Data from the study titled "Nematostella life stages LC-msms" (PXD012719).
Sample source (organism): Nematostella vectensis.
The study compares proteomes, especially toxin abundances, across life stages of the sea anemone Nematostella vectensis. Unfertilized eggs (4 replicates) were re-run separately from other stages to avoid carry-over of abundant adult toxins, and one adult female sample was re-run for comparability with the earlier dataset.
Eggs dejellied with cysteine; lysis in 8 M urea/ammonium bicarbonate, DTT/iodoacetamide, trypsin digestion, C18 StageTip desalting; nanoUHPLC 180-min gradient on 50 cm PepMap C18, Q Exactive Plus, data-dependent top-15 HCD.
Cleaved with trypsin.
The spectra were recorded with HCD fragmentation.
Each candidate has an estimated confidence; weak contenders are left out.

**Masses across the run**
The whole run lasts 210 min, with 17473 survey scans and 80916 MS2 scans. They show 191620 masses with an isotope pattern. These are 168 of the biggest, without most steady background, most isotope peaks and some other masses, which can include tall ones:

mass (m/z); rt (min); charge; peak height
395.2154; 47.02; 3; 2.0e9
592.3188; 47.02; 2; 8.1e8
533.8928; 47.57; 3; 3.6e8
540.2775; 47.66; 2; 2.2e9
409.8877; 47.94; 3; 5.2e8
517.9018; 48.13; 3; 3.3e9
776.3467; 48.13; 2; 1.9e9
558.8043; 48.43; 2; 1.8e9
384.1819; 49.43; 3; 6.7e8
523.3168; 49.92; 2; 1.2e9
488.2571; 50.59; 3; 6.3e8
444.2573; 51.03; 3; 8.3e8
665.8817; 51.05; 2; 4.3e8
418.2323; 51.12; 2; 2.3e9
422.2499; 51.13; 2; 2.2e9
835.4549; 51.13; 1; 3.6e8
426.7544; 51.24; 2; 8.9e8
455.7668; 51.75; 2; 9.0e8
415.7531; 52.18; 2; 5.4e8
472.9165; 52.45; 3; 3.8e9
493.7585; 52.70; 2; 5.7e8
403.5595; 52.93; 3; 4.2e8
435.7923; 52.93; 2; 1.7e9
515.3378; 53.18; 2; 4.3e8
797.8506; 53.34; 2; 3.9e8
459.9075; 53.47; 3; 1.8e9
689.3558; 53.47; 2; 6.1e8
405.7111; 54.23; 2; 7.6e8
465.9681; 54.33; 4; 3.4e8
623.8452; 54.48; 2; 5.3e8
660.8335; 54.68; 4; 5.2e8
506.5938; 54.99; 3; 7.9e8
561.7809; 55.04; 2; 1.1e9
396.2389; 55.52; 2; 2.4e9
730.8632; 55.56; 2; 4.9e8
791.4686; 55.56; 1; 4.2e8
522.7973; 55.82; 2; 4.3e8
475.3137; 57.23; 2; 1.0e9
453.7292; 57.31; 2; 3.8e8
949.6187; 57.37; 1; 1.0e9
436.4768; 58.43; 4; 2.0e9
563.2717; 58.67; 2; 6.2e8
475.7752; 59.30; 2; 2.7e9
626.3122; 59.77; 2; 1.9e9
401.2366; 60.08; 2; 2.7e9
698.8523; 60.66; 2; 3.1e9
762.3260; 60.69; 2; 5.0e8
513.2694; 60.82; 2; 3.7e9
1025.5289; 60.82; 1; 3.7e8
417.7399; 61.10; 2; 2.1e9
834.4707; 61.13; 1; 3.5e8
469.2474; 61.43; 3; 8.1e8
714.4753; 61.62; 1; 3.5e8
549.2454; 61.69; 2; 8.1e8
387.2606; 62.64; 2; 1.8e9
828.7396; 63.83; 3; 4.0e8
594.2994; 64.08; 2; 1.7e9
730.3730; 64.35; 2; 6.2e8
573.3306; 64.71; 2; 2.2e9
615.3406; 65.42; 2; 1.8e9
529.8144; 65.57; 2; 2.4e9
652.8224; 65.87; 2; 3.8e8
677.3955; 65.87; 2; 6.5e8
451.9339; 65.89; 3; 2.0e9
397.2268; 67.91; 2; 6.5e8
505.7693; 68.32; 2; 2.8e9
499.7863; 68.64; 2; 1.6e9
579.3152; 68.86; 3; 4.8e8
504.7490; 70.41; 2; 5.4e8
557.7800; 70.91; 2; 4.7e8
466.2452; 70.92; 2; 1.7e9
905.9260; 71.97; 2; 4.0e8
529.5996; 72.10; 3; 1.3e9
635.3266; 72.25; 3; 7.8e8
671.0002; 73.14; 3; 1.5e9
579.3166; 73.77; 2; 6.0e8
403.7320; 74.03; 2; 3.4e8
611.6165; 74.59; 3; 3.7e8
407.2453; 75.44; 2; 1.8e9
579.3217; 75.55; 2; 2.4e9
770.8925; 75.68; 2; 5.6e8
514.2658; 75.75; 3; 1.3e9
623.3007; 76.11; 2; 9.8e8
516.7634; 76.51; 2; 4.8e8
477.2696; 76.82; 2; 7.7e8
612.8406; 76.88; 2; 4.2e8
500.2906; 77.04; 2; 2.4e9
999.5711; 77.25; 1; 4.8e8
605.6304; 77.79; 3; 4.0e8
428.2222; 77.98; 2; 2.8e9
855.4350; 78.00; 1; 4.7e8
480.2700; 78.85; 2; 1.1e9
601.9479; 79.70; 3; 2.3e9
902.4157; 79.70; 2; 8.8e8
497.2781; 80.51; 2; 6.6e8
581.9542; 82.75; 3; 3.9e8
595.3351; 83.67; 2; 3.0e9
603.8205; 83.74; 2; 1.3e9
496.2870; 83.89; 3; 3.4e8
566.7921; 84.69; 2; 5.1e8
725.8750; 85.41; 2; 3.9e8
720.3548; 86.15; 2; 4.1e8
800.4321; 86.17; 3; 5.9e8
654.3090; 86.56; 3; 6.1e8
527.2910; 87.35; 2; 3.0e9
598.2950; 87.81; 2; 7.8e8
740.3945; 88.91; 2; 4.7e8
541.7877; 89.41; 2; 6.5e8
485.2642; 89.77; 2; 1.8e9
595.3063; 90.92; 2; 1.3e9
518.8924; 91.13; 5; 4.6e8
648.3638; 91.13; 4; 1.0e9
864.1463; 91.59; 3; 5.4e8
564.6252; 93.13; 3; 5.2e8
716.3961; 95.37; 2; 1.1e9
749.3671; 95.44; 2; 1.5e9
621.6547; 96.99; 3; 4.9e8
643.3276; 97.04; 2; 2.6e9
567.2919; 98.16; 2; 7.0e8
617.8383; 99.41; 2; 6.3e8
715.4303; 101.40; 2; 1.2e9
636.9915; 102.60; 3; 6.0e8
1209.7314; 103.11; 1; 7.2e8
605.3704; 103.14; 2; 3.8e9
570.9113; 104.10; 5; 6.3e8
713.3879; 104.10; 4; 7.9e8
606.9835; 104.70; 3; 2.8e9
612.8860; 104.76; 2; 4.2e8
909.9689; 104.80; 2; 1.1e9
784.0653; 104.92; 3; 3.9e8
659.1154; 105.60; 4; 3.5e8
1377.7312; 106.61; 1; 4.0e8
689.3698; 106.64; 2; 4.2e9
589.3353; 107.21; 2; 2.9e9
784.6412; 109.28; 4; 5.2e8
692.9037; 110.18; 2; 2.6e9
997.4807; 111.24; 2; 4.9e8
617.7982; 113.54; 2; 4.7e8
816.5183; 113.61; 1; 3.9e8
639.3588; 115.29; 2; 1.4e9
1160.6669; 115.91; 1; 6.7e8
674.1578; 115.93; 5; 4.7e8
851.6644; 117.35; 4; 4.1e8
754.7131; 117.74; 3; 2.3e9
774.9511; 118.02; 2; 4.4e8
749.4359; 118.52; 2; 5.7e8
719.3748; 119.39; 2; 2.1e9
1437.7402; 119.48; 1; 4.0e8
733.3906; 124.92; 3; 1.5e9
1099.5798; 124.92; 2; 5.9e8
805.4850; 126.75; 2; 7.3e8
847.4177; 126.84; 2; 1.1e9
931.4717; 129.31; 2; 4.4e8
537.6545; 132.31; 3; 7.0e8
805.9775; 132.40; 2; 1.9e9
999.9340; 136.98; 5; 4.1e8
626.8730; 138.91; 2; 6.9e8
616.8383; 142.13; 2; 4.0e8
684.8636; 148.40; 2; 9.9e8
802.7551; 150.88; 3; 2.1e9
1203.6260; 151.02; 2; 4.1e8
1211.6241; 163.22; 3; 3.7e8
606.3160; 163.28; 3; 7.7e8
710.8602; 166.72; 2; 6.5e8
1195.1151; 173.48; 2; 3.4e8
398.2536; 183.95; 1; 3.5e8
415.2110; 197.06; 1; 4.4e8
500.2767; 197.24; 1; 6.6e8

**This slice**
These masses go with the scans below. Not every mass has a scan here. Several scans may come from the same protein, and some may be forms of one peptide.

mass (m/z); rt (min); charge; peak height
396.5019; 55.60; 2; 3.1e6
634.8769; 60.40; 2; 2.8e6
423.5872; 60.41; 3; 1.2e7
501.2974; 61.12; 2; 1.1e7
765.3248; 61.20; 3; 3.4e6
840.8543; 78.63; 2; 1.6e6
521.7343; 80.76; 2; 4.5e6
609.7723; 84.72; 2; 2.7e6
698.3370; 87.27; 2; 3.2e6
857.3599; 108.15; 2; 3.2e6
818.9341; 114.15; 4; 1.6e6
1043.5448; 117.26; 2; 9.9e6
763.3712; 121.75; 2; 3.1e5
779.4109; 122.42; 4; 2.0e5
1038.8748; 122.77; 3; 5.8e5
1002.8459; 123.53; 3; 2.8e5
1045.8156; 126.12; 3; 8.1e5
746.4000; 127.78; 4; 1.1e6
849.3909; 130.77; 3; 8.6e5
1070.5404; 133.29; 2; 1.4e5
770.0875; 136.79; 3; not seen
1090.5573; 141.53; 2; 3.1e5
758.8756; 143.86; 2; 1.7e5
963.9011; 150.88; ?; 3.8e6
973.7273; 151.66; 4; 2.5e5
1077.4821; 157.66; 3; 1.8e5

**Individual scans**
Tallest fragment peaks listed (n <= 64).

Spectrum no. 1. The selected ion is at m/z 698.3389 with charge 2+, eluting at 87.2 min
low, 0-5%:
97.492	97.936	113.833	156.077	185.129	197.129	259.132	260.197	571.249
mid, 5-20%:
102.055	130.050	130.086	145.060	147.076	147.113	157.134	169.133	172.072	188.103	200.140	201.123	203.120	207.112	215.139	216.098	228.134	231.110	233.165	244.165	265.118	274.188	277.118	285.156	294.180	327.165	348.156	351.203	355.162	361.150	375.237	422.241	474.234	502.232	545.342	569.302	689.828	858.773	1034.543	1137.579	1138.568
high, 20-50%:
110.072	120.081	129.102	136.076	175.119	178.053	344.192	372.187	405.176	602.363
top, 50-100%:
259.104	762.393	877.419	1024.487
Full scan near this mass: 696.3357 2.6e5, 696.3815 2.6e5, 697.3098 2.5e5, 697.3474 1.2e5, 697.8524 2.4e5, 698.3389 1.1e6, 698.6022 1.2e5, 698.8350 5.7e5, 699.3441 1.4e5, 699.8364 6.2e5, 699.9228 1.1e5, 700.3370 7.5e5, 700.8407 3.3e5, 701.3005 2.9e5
Peak assignments: 175.119 = y1 | 274.188 = y2 | 375.237 = y3 | 545.342 = y5 | 602.363 = y6 | 762.393 = y7 | 877.419 = y8 | 1024.487 = y9 | 1137.579 = y10 | 145.060 = b2 | 259.104 = b3 | 372.187 = b4 | 355.162 = b4-NH3 | 502.232 = b5-NH3 | 231.110 = a3 | 344.192 = a4 | 689.828 = p-NH3 2+ | 172.072 = internal-GN | 197.129 = internal-LT-H2O | 200.140 = internal-NL-CO | 201.123 = internal-TV | 215.139 = internal-LT | 228.134 = internal-NL | 285.156 = internal-GNL | 120.081 = immonium F
Sequence: SGNLFDC(cam)GGLTVR
Confidence: 99%
Protein: 3-methyl-2-oxobutanoate dehydrogenase (2-methylpropanoyl-transferring) (NEMVEDRAFT_v1g222088, A7T476)

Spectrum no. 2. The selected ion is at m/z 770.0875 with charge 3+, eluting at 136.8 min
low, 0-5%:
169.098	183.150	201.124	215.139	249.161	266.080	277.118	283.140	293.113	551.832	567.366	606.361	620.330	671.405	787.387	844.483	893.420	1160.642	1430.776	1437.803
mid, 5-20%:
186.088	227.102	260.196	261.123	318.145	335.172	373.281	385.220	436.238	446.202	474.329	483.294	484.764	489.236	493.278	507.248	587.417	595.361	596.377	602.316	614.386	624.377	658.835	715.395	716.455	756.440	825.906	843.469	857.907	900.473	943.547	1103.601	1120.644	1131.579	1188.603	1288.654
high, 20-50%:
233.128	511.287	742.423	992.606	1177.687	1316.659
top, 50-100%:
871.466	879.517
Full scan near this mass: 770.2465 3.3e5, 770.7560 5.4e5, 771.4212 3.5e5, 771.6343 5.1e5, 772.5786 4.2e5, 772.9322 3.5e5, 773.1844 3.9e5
Peak assignments: 260.196 = y2 | 373.281 = y3 | 474.329 = y4 | 587.417 = y5 | 716.455 = y6 | 879.517 = y7 | 992.606 = y8 | 1177.687 = y10 | 1437.803 = y12 | 385.220 = b3 | 595.361 = b5 | 742.423 = b6 | 871.466 = b7 | 436.238 = b7 2+ | 484.764 = b8 2+ | 1131.579 = b9 | 1188.603 = b10 | 1316.659 = b11 | 658.835 = b11 2+ | 551.832 = y9-H2O 2+ | 1160.642 = y10-NH3 | 233.128 = b4-NH3 2+ | 201.124 = a2 | 843.469 = a7 | 186.088 = internal-GQ | 215.139 = internal-LT | 227.102 = internal-EP | 261.123 = internal-PY | 277.118 = internal-FE | 293.113 = internal-YE | 318.145 = internal-PYG | 446.202 = internal-PYGQ | 507.248 = internal-YELT
Sequence: DLRPIFEPYGQIYELTILK
Confidence: 99%
Protein: RRM domain-containing protein (NEMVEDRAFT_v1g140278, A7T0E1)

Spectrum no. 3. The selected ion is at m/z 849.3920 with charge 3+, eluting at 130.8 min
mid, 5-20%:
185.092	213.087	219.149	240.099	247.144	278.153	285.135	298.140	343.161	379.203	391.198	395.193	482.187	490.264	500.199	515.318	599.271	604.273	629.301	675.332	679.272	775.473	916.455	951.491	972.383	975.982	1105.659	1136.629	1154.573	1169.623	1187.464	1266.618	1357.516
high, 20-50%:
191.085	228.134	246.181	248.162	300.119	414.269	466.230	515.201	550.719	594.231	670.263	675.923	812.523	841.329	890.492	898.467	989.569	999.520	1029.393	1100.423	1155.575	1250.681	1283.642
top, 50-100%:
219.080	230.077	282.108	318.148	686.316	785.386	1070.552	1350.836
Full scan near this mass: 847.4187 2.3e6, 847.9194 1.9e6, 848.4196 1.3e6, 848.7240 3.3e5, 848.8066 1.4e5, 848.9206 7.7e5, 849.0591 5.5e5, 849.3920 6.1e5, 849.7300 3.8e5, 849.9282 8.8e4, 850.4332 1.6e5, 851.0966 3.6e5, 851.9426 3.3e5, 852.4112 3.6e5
Peak assignments: 248.162 = y2 | 379.203 = y3 | 466.230 = y4 | 629.301 = y5 | 686.316 = y6 | 785.386 = y7 | 898.467 = y8 | 999.520 = y9 | 1070.552 = y10 | 1169.623 = y11 | 285.135 = b2 | 841.329 = b6 | 972.383 = b7 | 1029.393 = b8 | 515.201 = b8 2+ | 1100.423 = b9 | 550.719 = b9 2+ | 1187.464 = b10 | 594.231 = b10 2+ | 1357.516 = b12-H2O | 679.272 = b12-H2O 2+
Sequence: HFMFYDMGASSTVATIVGYSMTK selected as M+2
Confidence: 99%
Protein: Hypoxia up-regulated protein 1 (NEMVEDRAFT_v1g172038, A7SM46)

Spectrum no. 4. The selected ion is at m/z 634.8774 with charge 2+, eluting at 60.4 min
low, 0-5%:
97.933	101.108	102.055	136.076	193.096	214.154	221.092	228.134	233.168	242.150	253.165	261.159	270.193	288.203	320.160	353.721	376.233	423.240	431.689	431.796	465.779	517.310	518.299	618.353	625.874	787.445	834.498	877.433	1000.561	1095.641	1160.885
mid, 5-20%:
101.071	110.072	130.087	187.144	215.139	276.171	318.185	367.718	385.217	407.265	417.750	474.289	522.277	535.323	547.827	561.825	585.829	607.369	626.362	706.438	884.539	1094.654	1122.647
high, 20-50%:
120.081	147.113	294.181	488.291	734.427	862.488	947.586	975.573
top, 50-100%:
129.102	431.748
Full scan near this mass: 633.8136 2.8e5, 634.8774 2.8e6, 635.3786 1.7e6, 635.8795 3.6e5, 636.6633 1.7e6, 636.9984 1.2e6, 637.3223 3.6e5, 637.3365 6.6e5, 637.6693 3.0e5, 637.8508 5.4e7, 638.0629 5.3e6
Peak assignments: 147.113 = y1 | 294.181 = y2 | 407.265 = y3 | 535.323 = y4 | 884.539 = y7 | 270.193 = b2 | 385.217 = b3 | 522.277 = b4 | 318.185 = b5 2+ | 734.427 = b6 | 367.718 = b6 2+ | 862.488 = b7 | 431.748 = b7 2+ | 975.573 = b8 | 488.291 = b8 2+ | 1122.647 = b9 | 561.825 = b9 2+ | 129.102 = y1-H2O | 130.087 = y1-NH3 | 276.171 = y2-H2O | 517.310 = y4-H2O | 518.299 = y4-NH3 | 253.165 = b2-NH3 | 706.438 = a6 | 834.498 = a7 | 625.874 = p-H2O 2+ | 626.362 = p-NH3 2+ | 214.154 = internal-QL-CO | 228.134 = internal-VQ | 242.150 = internal-QL | 261.159 = internal-LF | 101.071 = immonium Q | 101.108 = immonium K | 110.072 = immonium H | 120.081 = immonium F
Sequence: LRDHLVQLFK
Confidence: 99%
Protein: Hypoxia up-regulated protein 1 (NEMVEDRAFT_v1g172038, A7SM46)

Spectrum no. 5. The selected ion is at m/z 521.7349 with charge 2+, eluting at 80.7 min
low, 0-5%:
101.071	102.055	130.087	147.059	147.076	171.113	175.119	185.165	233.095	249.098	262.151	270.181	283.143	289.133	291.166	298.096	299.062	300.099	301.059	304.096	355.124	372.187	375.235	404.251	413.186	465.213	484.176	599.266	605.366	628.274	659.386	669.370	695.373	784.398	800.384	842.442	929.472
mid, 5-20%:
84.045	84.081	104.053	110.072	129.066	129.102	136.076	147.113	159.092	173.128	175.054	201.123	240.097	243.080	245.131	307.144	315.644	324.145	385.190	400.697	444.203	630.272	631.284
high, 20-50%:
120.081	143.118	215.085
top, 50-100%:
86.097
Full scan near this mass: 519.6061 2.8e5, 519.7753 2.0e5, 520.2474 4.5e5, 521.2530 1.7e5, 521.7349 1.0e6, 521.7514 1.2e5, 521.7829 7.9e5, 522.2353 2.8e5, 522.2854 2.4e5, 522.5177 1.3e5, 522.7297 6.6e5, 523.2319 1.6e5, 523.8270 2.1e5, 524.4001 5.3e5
Peak assignments: 147.113 = y1 | 307.144 = y2 | 444.203 = y3 | 599.266 = b4 | 129.102 = y1-H2O | 130.087 = y1-NH3 | 289.133 = y2-H2O | 283.143 = a2 | 84.081 = immonium K-NH3 | 110.072 = immonium H | 120.081 = immonium F | 136.076 = immonium Y
Sequence: FYKC(cam)HC(cam)K
Confidence: 40%
Protein: Uncharacterized protein (NEMVEDRAFT_v1g206903, A7S510), if the peptide is right

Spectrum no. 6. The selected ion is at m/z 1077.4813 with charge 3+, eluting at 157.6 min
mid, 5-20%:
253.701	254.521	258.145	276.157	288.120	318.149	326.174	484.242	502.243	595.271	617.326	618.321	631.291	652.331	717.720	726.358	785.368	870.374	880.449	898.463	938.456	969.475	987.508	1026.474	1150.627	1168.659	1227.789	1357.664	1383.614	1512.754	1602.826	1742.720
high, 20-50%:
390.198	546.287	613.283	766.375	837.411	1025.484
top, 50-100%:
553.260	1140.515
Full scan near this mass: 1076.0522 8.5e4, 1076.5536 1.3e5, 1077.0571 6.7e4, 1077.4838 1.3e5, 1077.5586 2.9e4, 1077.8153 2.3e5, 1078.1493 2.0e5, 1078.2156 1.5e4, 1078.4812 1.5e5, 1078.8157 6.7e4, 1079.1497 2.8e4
Peak assignments: 276.157 = y2 | 390.198 = y3 | 553.260 = y4 | 652.331 = y5 | 766.375 = y6 | 837.411 = y7 | 938.456 = y8 | 1025.484 = y9 | 1140.515 = y10 | 1383.614 = y12 | 1742.720 = y15 | 631.291 = b6 | 987.508 = b10 | 258.145 = y2-H2O | 318.149 = y5-NH3 2+ | 326.174 = b3-H2O | 613.283 = b6-H2O | 726.358 = b7-H2O | 898.463 = b9-H2O | 969.475 = b10-H2O | 288.120 = internal-SEA
Sequence: ETISEALTAASDWLDEDGWDSTANVYNEK
Confidence: 90%
Protein: Hypoxia up-regulated protein 1 (NEMVEDRAFT_v1g172038, A7SM46)

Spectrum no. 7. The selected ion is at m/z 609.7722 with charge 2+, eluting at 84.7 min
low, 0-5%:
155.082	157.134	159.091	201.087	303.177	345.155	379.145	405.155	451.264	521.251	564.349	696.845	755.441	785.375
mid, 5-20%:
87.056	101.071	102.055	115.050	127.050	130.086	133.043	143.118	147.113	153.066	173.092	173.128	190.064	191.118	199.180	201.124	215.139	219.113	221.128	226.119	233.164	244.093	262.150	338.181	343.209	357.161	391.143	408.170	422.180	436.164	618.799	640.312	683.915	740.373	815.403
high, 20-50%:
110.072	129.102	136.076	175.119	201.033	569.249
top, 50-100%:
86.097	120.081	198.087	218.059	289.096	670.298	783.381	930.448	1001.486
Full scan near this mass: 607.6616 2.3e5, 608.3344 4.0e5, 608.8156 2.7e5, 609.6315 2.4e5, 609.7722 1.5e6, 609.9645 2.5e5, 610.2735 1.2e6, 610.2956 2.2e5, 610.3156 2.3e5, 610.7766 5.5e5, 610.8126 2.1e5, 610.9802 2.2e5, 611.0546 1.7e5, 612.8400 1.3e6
Peak assignments: 175.119 = y1 | 262.150 = y2 | 422.180 = y3 | 569.249 = y4 | 670.298 = y5 | 783.381 = y6 | 930.448 = y7 | 1001.486 = y8 | 218.059 = b2 | 289.096 = b3 | 436.164 = b4 | 405.155 = y3-NH3 | 190.064 = a2 | 408.170 = a4 | 191.118 = internal-AF-CO | 215.139 = internal-LT | 219.113 = internal-AF | 379.145 = internal-C(cam)AF | 86.097 = immonium L/I | 120.081 = immonium F | 133.043 = immonium C(cam)
Sequence: GC(cam)AFLTFC(cam)SR
Confidence: 99%
Protein: RRM domain-containing protein (NEMVEDRAFT_v1g140278, A7T0E1)

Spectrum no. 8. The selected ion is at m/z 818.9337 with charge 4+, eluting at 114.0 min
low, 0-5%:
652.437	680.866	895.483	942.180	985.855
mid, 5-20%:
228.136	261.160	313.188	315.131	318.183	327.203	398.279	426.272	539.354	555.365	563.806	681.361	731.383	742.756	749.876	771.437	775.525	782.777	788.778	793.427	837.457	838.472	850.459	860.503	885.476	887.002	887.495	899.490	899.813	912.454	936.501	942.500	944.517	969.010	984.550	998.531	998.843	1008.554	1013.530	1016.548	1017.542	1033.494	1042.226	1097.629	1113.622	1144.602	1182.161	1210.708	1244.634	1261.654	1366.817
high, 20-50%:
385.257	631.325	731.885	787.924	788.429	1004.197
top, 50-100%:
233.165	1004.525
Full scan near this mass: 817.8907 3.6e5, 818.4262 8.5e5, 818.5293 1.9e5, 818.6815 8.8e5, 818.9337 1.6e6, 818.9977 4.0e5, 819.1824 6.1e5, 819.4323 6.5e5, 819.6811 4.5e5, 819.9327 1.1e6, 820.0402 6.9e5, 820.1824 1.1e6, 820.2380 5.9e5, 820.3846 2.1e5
Peak assignments: 1261.654 = y10 | 631.325 = y10 2+ | 680.866 = y11 2+ | 731.383 = y12 2+ | 787.924 = y13 2+ | 837.457 = y14 2+ | 887.002 = y15 2+ | 944.517 = y16 2+ | 1008.554 = y17 2+ | 1113.622 = y19 2+ | 742.756 = y19 3+ | 1182.161 = y20 2+ | 788.429 = y20 3+ | 850.459 = y22 3+ | 899.490 = y23 3+ | 942.180 = y24 3+ | 1004.197 = y26 3+ | 261.160 = b2 | 318.183 = b3 | 749.876 = b13 2+ | 1244.634 = y10-NH3 | 233.165 = a2 | 315.131 = internal-GEQ | 731.885 = y12 2+ iso1 | 1004.525 = y26 3+ iso1
Sequence: FIGEQFADHPIKDVVLTVPPFFNQAERR selected as M+2
Confidence: 99%
Protein: Hypoxia up-regulated protein 1 (NEMVEDRAFT_v1g172038, A7SM46)

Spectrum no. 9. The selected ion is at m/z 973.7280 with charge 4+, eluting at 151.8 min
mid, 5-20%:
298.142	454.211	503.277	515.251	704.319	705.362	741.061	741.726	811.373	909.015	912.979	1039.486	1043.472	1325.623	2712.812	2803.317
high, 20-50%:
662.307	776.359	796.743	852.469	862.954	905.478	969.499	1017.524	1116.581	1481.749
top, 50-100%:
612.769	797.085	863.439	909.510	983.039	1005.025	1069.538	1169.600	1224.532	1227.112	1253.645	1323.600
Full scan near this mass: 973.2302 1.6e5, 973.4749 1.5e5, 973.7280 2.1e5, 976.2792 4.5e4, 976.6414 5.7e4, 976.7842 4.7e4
Peak assignments: none
Sequence: no confident match

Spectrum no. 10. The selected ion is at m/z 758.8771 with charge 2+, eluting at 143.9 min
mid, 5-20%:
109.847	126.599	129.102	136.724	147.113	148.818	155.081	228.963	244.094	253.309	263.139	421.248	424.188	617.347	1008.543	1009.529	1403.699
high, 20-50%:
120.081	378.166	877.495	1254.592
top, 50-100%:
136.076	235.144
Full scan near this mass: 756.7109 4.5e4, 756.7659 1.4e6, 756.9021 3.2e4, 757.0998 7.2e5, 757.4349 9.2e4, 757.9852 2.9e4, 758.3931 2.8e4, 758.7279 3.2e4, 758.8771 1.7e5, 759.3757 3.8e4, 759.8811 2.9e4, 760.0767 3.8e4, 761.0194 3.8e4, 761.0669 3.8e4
Peak assignments: 147.113 = y1 | 617.347 = y5 | 877.495 = y7 | 1008.543 = y8 | 1254.592 = y10 | 263.139 = b2 | 378.166 = b3 | 129.102 = y1-H2O | 235.144 = a2 | 120.081 = immonium F | 136.076 = immonium Y
Sequence: VYDMMFLDELLK
Confidence: 99%
Protein: Uncharacterized protein (NEMVEDRAFT_v1g197947, A7RJA9)

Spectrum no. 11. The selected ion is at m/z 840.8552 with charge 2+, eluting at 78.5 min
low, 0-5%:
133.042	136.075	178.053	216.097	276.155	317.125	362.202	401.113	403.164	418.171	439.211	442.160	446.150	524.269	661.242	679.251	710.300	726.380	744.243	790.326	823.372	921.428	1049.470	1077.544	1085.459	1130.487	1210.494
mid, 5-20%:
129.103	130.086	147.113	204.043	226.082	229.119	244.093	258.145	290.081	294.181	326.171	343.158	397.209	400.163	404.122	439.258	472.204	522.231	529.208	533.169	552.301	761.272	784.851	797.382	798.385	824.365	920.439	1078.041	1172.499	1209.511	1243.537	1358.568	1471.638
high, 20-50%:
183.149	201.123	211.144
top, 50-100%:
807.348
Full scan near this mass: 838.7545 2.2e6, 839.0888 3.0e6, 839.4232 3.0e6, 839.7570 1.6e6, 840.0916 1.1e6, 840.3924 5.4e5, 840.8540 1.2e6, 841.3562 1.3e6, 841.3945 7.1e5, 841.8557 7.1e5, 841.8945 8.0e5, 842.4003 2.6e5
Peak assignments: 147.113 = y1 | 362.202 = y3 | 522.231 = y4 | 710.300 = y6 | 807.348 = y7 | 920.439 = y8 | 1049.470 = y9 | 1209.511 = y10 | 229.119 = b2 | 343.158 = b3 | 472.204 = b4 | 761.272 = b6 | 129.103 = y1-H2O | 130.086 = y1-NH3 | 258.145 = y2-NH3 | 790.326 = y7-NH3 | 744.243 = b6-NH3 | 201.123 = a2 | 183.149 = internal-IP-CO | 211.144 = internal-IP | 216.097 = internal-SQ | 226.082 = internal-NE-H2O | 244.093 = internal-NE | 290.081 = internal-EC(cam) | 397.209 = internal-EIPG | 403.164 = internal-C(cam)EI | 404.122 = internal-NEC(cam) | 446.150 = internal-PGMC(cam) | 533.169 = internal-NEC(cam)E | 661.242 = internal-PGMC(cam)SQ | 133.042 = immonium C(cam)
Sequence: DINEC(cam)EIPGMC(cam)SQK
Confidence: 99%
Protein: EGF-like domain-containing protein (NEMVEDRAFT_v1g96560, A7RXB8)

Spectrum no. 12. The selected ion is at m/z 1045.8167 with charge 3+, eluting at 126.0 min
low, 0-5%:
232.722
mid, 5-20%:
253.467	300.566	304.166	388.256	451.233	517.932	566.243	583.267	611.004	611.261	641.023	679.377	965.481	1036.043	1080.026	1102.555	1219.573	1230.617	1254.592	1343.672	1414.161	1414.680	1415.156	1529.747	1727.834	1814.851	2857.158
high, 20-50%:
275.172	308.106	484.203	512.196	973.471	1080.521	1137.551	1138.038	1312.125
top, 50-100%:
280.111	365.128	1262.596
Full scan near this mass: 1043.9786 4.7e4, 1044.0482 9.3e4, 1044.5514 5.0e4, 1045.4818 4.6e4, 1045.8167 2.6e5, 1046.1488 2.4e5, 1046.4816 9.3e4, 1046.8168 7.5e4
Peak assignments: 275.172 = y3 | 388.256 = y4 | 965.481 = y9 | 1102.555 = y10 | 1230.617 = y11 | 1343.672 = y12 | 1727.834 = y16 | 973.471 = y18 2+ | 1080.026 = y20 2+ | 1137.551 = y21 2+ | 1262.596 = y23 2+ | 1312.125 = y24 2+ | 1414.161 = y26 2+ | 308.106 = b2 | 365.128 = b3 | 512.196 = b4 | 611.261 = b5 | 280.111 = a2 | 484.203 = a4 | 583.267 = a5 | 304.166 = internal-GFV | 451.233 = internal-FGFV | 1080.521 = y20 2+ iso1
Sequence: C(cam)FGFVSYDNVMSAQNAIQHMNGFQIGAK selected as M+1
Confidence: 99%
Protein: RRM domain-containing protein (NEMVEDRAFT_v1g140278, A7T0E1)

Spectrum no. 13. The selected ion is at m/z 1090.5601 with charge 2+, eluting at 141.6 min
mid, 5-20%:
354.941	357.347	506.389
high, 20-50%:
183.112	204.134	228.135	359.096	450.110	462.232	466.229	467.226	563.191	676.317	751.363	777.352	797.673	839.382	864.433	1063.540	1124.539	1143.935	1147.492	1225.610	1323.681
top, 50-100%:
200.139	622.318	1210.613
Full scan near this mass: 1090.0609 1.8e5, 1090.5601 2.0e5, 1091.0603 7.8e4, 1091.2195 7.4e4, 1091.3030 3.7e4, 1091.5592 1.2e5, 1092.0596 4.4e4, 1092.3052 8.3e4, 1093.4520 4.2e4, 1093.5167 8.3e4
Peak assignments: 204.134 = y2 | 466.229 = y4 | 622.318 = y6 | 751.363 = y7 | 864.433 = y8 | 1063.540 = y10 | 1210.613 = y11 | 1323.681 = y12 | 228.135 = b2 | 839.382 = b8-NH3 | 200.139 = a2
Sequence: QVLSANNEIFAQIEGVFDGK selected as M+1
Confidence: 85%
Protein: Hypoxia up-regulated protein 1 (NEMVEDRAFT_v1g172038, A7SM46)

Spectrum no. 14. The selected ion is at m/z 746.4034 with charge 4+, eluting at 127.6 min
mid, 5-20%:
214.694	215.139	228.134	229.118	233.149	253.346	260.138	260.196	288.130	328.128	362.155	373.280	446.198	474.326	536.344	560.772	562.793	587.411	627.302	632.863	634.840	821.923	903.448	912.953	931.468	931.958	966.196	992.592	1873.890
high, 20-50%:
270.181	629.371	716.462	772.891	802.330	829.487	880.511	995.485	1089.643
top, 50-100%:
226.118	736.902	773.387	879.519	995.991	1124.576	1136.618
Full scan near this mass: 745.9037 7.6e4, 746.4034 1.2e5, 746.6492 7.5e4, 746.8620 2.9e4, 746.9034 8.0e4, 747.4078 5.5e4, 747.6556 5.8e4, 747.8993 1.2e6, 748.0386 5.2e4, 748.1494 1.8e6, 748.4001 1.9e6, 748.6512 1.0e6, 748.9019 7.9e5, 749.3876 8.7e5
Peak assignments: 260.196 = y2 | 373.280 = y3 | 474.326 = y4 | 587.411 = y5 | 716.462 = y6 | 879.519 = y7 | 992.592 = y8 | 288.130 = b2 | 634.840 = b10 2+ | 772.891 = b12 2+ | 931.468 = b15 2+ | 995.485 = b16 2+ | 1124.576 = b18-H2O 2+ | 260.138 = a2 | 773.387 = b12 2+ iso1 | 995.991 = b16 2+ iso1
Sequence: TWEEKDLRPIFEPYGQIYELTILK selected as M+1
Confidence: 90%
Protein: RRM domain-containing protein (NEMVEDRAFT_v1g140278, A7T0E1)

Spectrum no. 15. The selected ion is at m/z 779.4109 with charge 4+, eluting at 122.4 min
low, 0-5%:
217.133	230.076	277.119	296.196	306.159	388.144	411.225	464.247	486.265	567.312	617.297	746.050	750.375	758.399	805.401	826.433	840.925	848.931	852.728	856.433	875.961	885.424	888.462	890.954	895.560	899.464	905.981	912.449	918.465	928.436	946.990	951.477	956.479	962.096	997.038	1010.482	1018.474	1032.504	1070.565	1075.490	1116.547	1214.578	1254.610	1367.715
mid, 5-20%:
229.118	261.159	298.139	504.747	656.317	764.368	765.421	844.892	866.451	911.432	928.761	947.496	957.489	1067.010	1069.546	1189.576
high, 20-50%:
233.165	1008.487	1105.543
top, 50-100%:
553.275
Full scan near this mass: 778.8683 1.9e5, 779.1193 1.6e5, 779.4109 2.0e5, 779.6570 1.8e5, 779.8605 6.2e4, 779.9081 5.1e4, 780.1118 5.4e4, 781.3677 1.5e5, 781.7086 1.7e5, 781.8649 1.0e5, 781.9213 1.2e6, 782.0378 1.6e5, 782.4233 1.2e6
Peak assignments: 617.297 = y5 | 764.368 = y6 | 911.432 = y7 | 1008.487 = y8 | 504.747 = y8 2+ | 1105.543 = y9 | 553.275 = y9 2+ | 866.451 = y15 2+ | 261.159 = b2 | 848.931 = b15 2+ | 946.990 = b17-H2O 2+ | 947.496 = b17-NH3 2+ | 997.038 = b18-NH3 2+ | 233.165 = a2
Sequence: FIGEQFADHPIKDVVLTVPPFFNQAER
Confidence: 90%
Protein: Hypoxia up-regulated protein 1 (NEMVEDRAFT_v1g172038, A7SM46)

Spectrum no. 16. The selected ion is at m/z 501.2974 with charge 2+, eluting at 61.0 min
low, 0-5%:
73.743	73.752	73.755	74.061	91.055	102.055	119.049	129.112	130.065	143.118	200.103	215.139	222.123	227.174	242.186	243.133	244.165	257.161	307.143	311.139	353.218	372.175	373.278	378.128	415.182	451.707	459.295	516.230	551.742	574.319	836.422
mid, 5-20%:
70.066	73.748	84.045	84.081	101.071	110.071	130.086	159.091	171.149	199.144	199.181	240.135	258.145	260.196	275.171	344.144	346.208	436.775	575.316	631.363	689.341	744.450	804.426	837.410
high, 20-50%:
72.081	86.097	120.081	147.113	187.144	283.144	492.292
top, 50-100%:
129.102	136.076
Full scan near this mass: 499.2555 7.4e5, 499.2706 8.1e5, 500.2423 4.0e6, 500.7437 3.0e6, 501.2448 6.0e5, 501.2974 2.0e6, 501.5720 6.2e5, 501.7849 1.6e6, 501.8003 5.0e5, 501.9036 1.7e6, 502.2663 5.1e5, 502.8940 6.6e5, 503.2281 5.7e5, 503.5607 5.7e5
Peak assignments: 147.113 = y1 | 260.196 = y2 | 373.278 = y3 | 631.363 = y5 | 744.450 = y6 | 436.775 = y7 2+ | 258.145 = b2 | 129.102 = y1-H2O | 130.086 = y1-NH3 | 242.186 = y2-H2O | 240.135 = b2-H2O | 353.218 = b3-H2O | 102.055 = a1 | 492.292 = p-H2O 2+ | 372.175 = internal-IEE | 84.045 = immonium E-H2O | 84.081 = immonium K-NH3 | 86.097 = immonium L/I
Sequence: EKIEELLK
Confidence: 98%
Protein: Structural maintenance of chromosomes protein 3 (NEMVEDRAFT_v1g50013, A7SQ80)

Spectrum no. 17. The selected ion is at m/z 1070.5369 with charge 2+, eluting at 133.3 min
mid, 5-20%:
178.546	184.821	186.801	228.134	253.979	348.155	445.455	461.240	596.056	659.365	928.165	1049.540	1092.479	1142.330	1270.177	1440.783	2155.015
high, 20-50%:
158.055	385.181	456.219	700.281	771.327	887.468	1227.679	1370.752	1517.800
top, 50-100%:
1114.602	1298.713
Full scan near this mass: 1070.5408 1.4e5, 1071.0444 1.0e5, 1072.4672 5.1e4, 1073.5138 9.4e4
Peak assignments: 887.468 = y8 | 1114.602 = y11 | 1227.679 = y12 | 1298.713 = y13 | 1440.783 = y15 | 158.055 = b1 | 385.181 = b3 | 456.219 = b4 | 700.281 = b6 | 771.327 = b7 | 228.134 = internal-IN
Sequence: (carb)-NINADEAAALGAVYQAAHLGK
Confidence: 40%
Protein: Hypoxia up-regulated protein 1 (NEMVEDRAFT_v1g172038, A7SM46), if the peptide is right

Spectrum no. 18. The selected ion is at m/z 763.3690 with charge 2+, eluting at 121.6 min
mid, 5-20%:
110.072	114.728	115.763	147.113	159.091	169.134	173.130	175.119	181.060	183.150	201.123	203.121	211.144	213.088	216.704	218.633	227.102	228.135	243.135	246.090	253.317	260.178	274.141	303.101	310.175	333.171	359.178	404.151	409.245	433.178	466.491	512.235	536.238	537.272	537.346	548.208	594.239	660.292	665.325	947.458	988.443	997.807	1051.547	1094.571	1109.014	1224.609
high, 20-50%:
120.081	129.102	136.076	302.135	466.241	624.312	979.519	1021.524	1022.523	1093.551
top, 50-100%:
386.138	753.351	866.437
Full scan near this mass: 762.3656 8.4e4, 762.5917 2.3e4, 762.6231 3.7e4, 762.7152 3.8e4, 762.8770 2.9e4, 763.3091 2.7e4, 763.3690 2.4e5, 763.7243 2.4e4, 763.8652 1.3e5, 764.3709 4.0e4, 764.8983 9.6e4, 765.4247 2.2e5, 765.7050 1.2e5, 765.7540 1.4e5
Peak assignments: 175.119 = y1 | 466.241 = y4 | 537.272 = y5 | 624.312 = y6 | 753.351 = y7 | 866.437 = y8 | 979.519 = y9 | 1093.551 = y10 | 1224.609 = y11 | 302.135 = b3 | 433.178 = b4 | 660.292 = b6 | 274.141 = a3 | 228.135 = internal-NL | 243.135 = internal-LE | 246.090 = internal-MN | 359.178 = internal-MNL | 120.081 = immonium F
Sequence: SDVMNLLESAGFSR
Confidence: 99%
Protein: Structural maintenance of chromosomes protein 3 (NEMVEDRAFT_v1g50013, A7SQ80)

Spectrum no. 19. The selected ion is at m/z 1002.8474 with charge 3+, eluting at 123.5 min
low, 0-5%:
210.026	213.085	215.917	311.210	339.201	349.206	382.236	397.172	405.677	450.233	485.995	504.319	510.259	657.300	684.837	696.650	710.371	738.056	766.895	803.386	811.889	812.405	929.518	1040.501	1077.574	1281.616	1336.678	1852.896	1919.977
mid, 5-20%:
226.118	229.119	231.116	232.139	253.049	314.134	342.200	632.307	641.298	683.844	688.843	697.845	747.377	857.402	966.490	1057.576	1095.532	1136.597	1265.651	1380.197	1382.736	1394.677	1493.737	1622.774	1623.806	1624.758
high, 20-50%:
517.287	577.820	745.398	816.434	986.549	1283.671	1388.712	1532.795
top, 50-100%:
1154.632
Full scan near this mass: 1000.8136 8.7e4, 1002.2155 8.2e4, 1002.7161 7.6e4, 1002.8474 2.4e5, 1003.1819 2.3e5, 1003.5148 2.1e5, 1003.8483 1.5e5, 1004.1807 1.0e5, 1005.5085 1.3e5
Peak assignments: 232.139 = y2 | 517.287 = y4 | 632.307 = y5 | 745.398 = y6 | 816.434 = y7 | 929.518 = y8 | 986.549 = y9 | 1057.576 = y10 | 1154.632 = y11 | 577.820 = y11 2+ | 1283.671 = y12 | 1382.736 = y13 | 1919.977 = y18 | 1388.712 = y26 2+ | 231.116 = b2 | 1852.896 = b17 | 1265.651 = y12-H2O | 1380.197 = y26-NH3 2+ | 213.085 = internal-PD | 226.118 = internal-PAG | 229.119 = internal-VE | 314.134 = internal-PDT | 339.201 = internal-PAGL | 342.200 = internal-LVE
Sequence: MVPDTTIETVHETGLVEPAGLAIDWVGR
Confidence: 90%
Protein: EGF-like domain-containing protein (NEMVEDRAFT_v1g96560, A7RXB8)

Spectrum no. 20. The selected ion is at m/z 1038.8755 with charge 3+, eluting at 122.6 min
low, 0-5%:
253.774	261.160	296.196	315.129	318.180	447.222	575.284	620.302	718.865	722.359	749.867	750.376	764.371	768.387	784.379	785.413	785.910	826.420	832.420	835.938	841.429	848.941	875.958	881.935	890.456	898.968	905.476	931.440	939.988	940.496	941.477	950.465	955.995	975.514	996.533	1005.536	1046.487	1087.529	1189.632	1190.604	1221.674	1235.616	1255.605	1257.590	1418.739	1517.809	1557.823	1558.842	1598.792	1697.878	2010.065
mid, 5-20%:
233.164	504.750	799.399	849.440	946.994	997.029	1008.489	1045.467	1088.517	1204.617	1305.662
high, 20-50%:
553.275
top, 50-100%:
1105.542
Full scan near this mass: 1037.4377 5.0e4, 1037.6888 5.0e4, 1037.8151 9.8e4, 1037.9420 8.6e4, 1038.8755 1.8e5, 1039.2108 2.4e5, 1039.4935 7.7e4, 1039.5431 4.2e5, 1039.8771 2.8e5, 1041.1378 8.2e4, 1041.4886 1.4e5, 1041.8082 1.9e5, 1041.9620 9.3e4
The same neutral mass as scan 15, in a different charge state and at about the same time. Shared peaks include scan 15's b2, b15 2+, y6, y8, y8 2+, y9 and y9 2+.
Peak assignments: 764.371 = y6 | 1008.489 = y8 | 504.750 = y8 2+ | 1105.542 = y9 | 553.275 = y9 2+ | 1204.617 = y10 | 1305.662 = y11 | 1418.739 = y12 | 1517.809 = y13 | 261.160 = b2 | 318.180 = b3 | 447.222 = b4 | 575.284 = b5 | 722.359 = b6 | 1045.467 = b9 | 1255.605 = b11 | 749.867 = b13 2+ | 799.399 = b14 2+ | 848.941 = b15 2+ | 905.476 = b16 2+ | 955.995 = b17 2+ | 2010.065 = b18 | 1005.536 = b18 2+ | 1087.529 = y9-H2O | 1088.517 = y9-NH3 | 946.994 = b17-H2O 2+ | 996.533 = b18-H2O 2+ | 997.029 = b18-NH3 2+ | 233.164 = a2 | 315.129 = internal-GEQ | 849.440 = b15 2+ iso1
Sequence: FIGEQFADHPIKDVVLTVPPFFNQAER
Confidence: 99%
Protein: Hypoxia up-regulated protein 1 (NEMVEDRAFT_v1g172038, A7SM46)

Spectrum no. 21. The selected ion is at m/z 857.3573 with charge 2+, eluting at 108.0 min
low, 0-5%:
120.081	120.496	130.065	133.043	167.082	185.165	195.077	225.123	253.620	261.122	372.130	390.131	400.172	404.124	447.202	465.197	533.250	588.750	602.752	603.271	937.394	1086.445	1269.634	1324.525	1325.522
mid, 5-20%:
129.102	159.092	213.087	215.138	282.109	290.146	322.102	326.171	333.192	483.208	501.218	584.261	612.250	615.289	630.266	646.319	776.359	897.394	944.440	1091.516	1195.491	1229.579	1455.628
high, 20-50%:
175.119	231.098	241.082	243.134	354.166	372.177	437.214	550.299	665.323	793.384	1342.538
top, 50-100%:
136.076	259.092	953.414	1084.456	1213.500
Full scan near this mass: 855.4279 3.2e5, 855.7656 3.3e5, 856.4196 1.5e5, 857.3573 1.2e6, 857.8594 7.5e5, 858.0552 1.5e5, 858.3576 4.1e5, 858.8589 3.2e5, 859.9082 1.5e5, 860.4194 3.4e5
Peak assignments: 175.119 = y1 | 290.146 = y2 | 437.214 = y3 | 550.299 = y4 | 665.323 = y5 | 793.384 = y6 | 953.414 = y7 | 1084.456 = y8 | 1213.500 = y9 | 1342.538 = y10 | 1455.628 = y11 | 259.092 = b2 | 372.177 = b3 | 501.218 = b4 | 630.266 = b5 | 776.359 = y6-NH3 | 1195.491 = y9-H2O | 1324.525 = y10-H2O | 1325.522 = y10-NH3 | 241.082 = b2-H2O | 354.166 = b3-H2O | 483.208 = b4-H2O | 612.250 = b5-H2O | 231.098 = a2 | 215.138 = internal-EL-CO | 225.123 = internal-EL-H2O | 243.134 = internal-EL | 390.131 = internal-EEM | 404.124 = internal-C(cam)QD | 120.081 = immonium F | 133.043 = immonium C(cam)
Sequence: EELEEMC(cam)QDLFDR
Confidence: 99%
Protein: Hypoxia up-regulated protein 1 (NEMVEDRAFT_v1g172038, A7SM46)

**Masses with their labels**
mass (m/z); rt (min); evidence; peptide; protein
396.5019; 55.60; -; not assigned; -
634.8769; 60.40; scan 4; LRDHLVQLFK; Hypoxia up-regulated protein 1 (A7SM46)
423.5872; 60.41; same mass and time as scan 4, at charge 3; LRDHLVQLFK; Hypoxia up-regulated protein 1 (A7SM46)
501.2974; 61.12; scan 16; EKIEELLK; Structural maintenance of chromosomes protein 3 (A7SQ80)
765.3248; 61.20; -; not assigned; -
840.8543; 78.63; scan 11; DINEC(cam)EIPGMC(cam)SQK; EGF-like domain-containing protein (A7RXB8)
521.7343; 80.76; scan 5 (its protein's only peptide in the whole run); FYKC(cam)HC(cam)K (only a guess); Uncharacterized protein (A7S510), if the peptide is right (rests on one peptide)
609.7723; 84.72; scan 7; GC(cam)AFLTFC(cam)SR; RRM domain-containing protein (A7T0E1)
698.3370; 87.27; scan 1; SGNLFDC(cam)GGLTVR; 3-methyl-2-oxobutanoate dehydrogenase (2-methylpropanoyl-transferring) (A7T476)
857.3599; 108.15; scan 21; EELEEMC(cam)QDLFDR; Hypoxia up-regulated protein 1 (A7SM46)
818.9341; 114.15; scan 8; FIGEQFADHPIKDVVLTVPPFFNQAERR selected as M+2; Hypoxia up-regulated protein 1 (A7SM46)
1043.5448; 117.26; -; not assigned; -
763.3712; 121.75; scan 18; SDVMNLLESAGFSR; Structural maintenance of chromosomes protein 3 (A7SQ80)
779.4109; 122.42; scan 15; FIGEQFADHPIKDVVLTVPPFFNQAER; Hypoxia up-regulated protein 1 (A7SM46)
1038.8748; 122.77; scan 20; FIGEQFADHPIKDVVLTVPPFFNQAER; Hypoxia up-regulated protein 1 (A7SM46)
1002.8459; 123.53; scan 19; MVPDTTIETVHETGLVEPAGLAIDWVGR; EGF-like domain-containing protein (A7RXB8)
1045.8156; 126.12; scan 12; C(cam)FGFVSYDNVMSAQNAIQHMNGFQIGAK selected as M+1; RRM domain-containing protein (A7T0E1)
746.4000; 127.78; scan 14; TWEEKDLRPIFEPYGQIYELTILK selected as M+1; RRM domain-containing protein (A7T0E1)
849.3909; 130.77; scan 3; HFMFYDMGASSTVATIVGYSMTK selected as M+2; Hypoxia up-regulated protein 1 (A7SM46)
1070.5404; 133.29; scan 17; (carb)-NINADEAAALGAVYQAAHLGK (only a guess); Hypoxia up-regulated protein 1 (A7SM46), if the peptide is right
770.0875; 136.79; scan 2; DLRPIFEPYGQIYELTILK; RRM domain-containing protein (A7T0E1)
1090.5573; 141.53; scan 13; QVLSANNEIFAQIEGVFDGK selected as M+1; Hypoxia up-regulated protein 1 (A7SM46)
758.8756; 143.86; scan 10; VYDMMFLDELLK; Uncharacterized protein (A7RJA9)
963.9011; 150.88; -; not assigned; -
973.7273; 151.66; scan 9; not assigned; -
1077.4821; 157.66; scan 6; ETISEALTAASDWLDEDGWDSTANVYNEK; Hypoxia up-regulated protein 1 (A7SM46)

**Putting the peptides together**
- Scans 2, 7, 12 and 14: 4 peptides of RRM domain-containing protein (NEMVEDRAFT_v1g140278, A7T0E1). These scans cover residues 30-53, 62-71 and 412-439 of its 455 residues.
- Scans 3, 4, 6, 8, 13, 15, 20 and 21: 7 peptides of Hypoxia up-regulated protein 1 (NEMVEDRAFT_v1g172038, A7SM46). These scans cover residues 153-180, 222-244, 277-286, 314-333, 342-354 and 780-808 of its 938 residues. Scan 17 may belong here too.
- Scans 11 and 19: 2 peptides of EGF-like domain-containing protein (NEMVEDRAFT_v1g96560, A7RXB8). These scans cover residues 330-343 and 432-459 of its 678 residues.
- Scans 16 and 18: 2 peptides of Structural maintenance of chromosomes protein 3 (NEMVEDRAFT_v1g50013, A7SQ80). These scans cover residues 115-128 and 183-190 of its 1073 residues.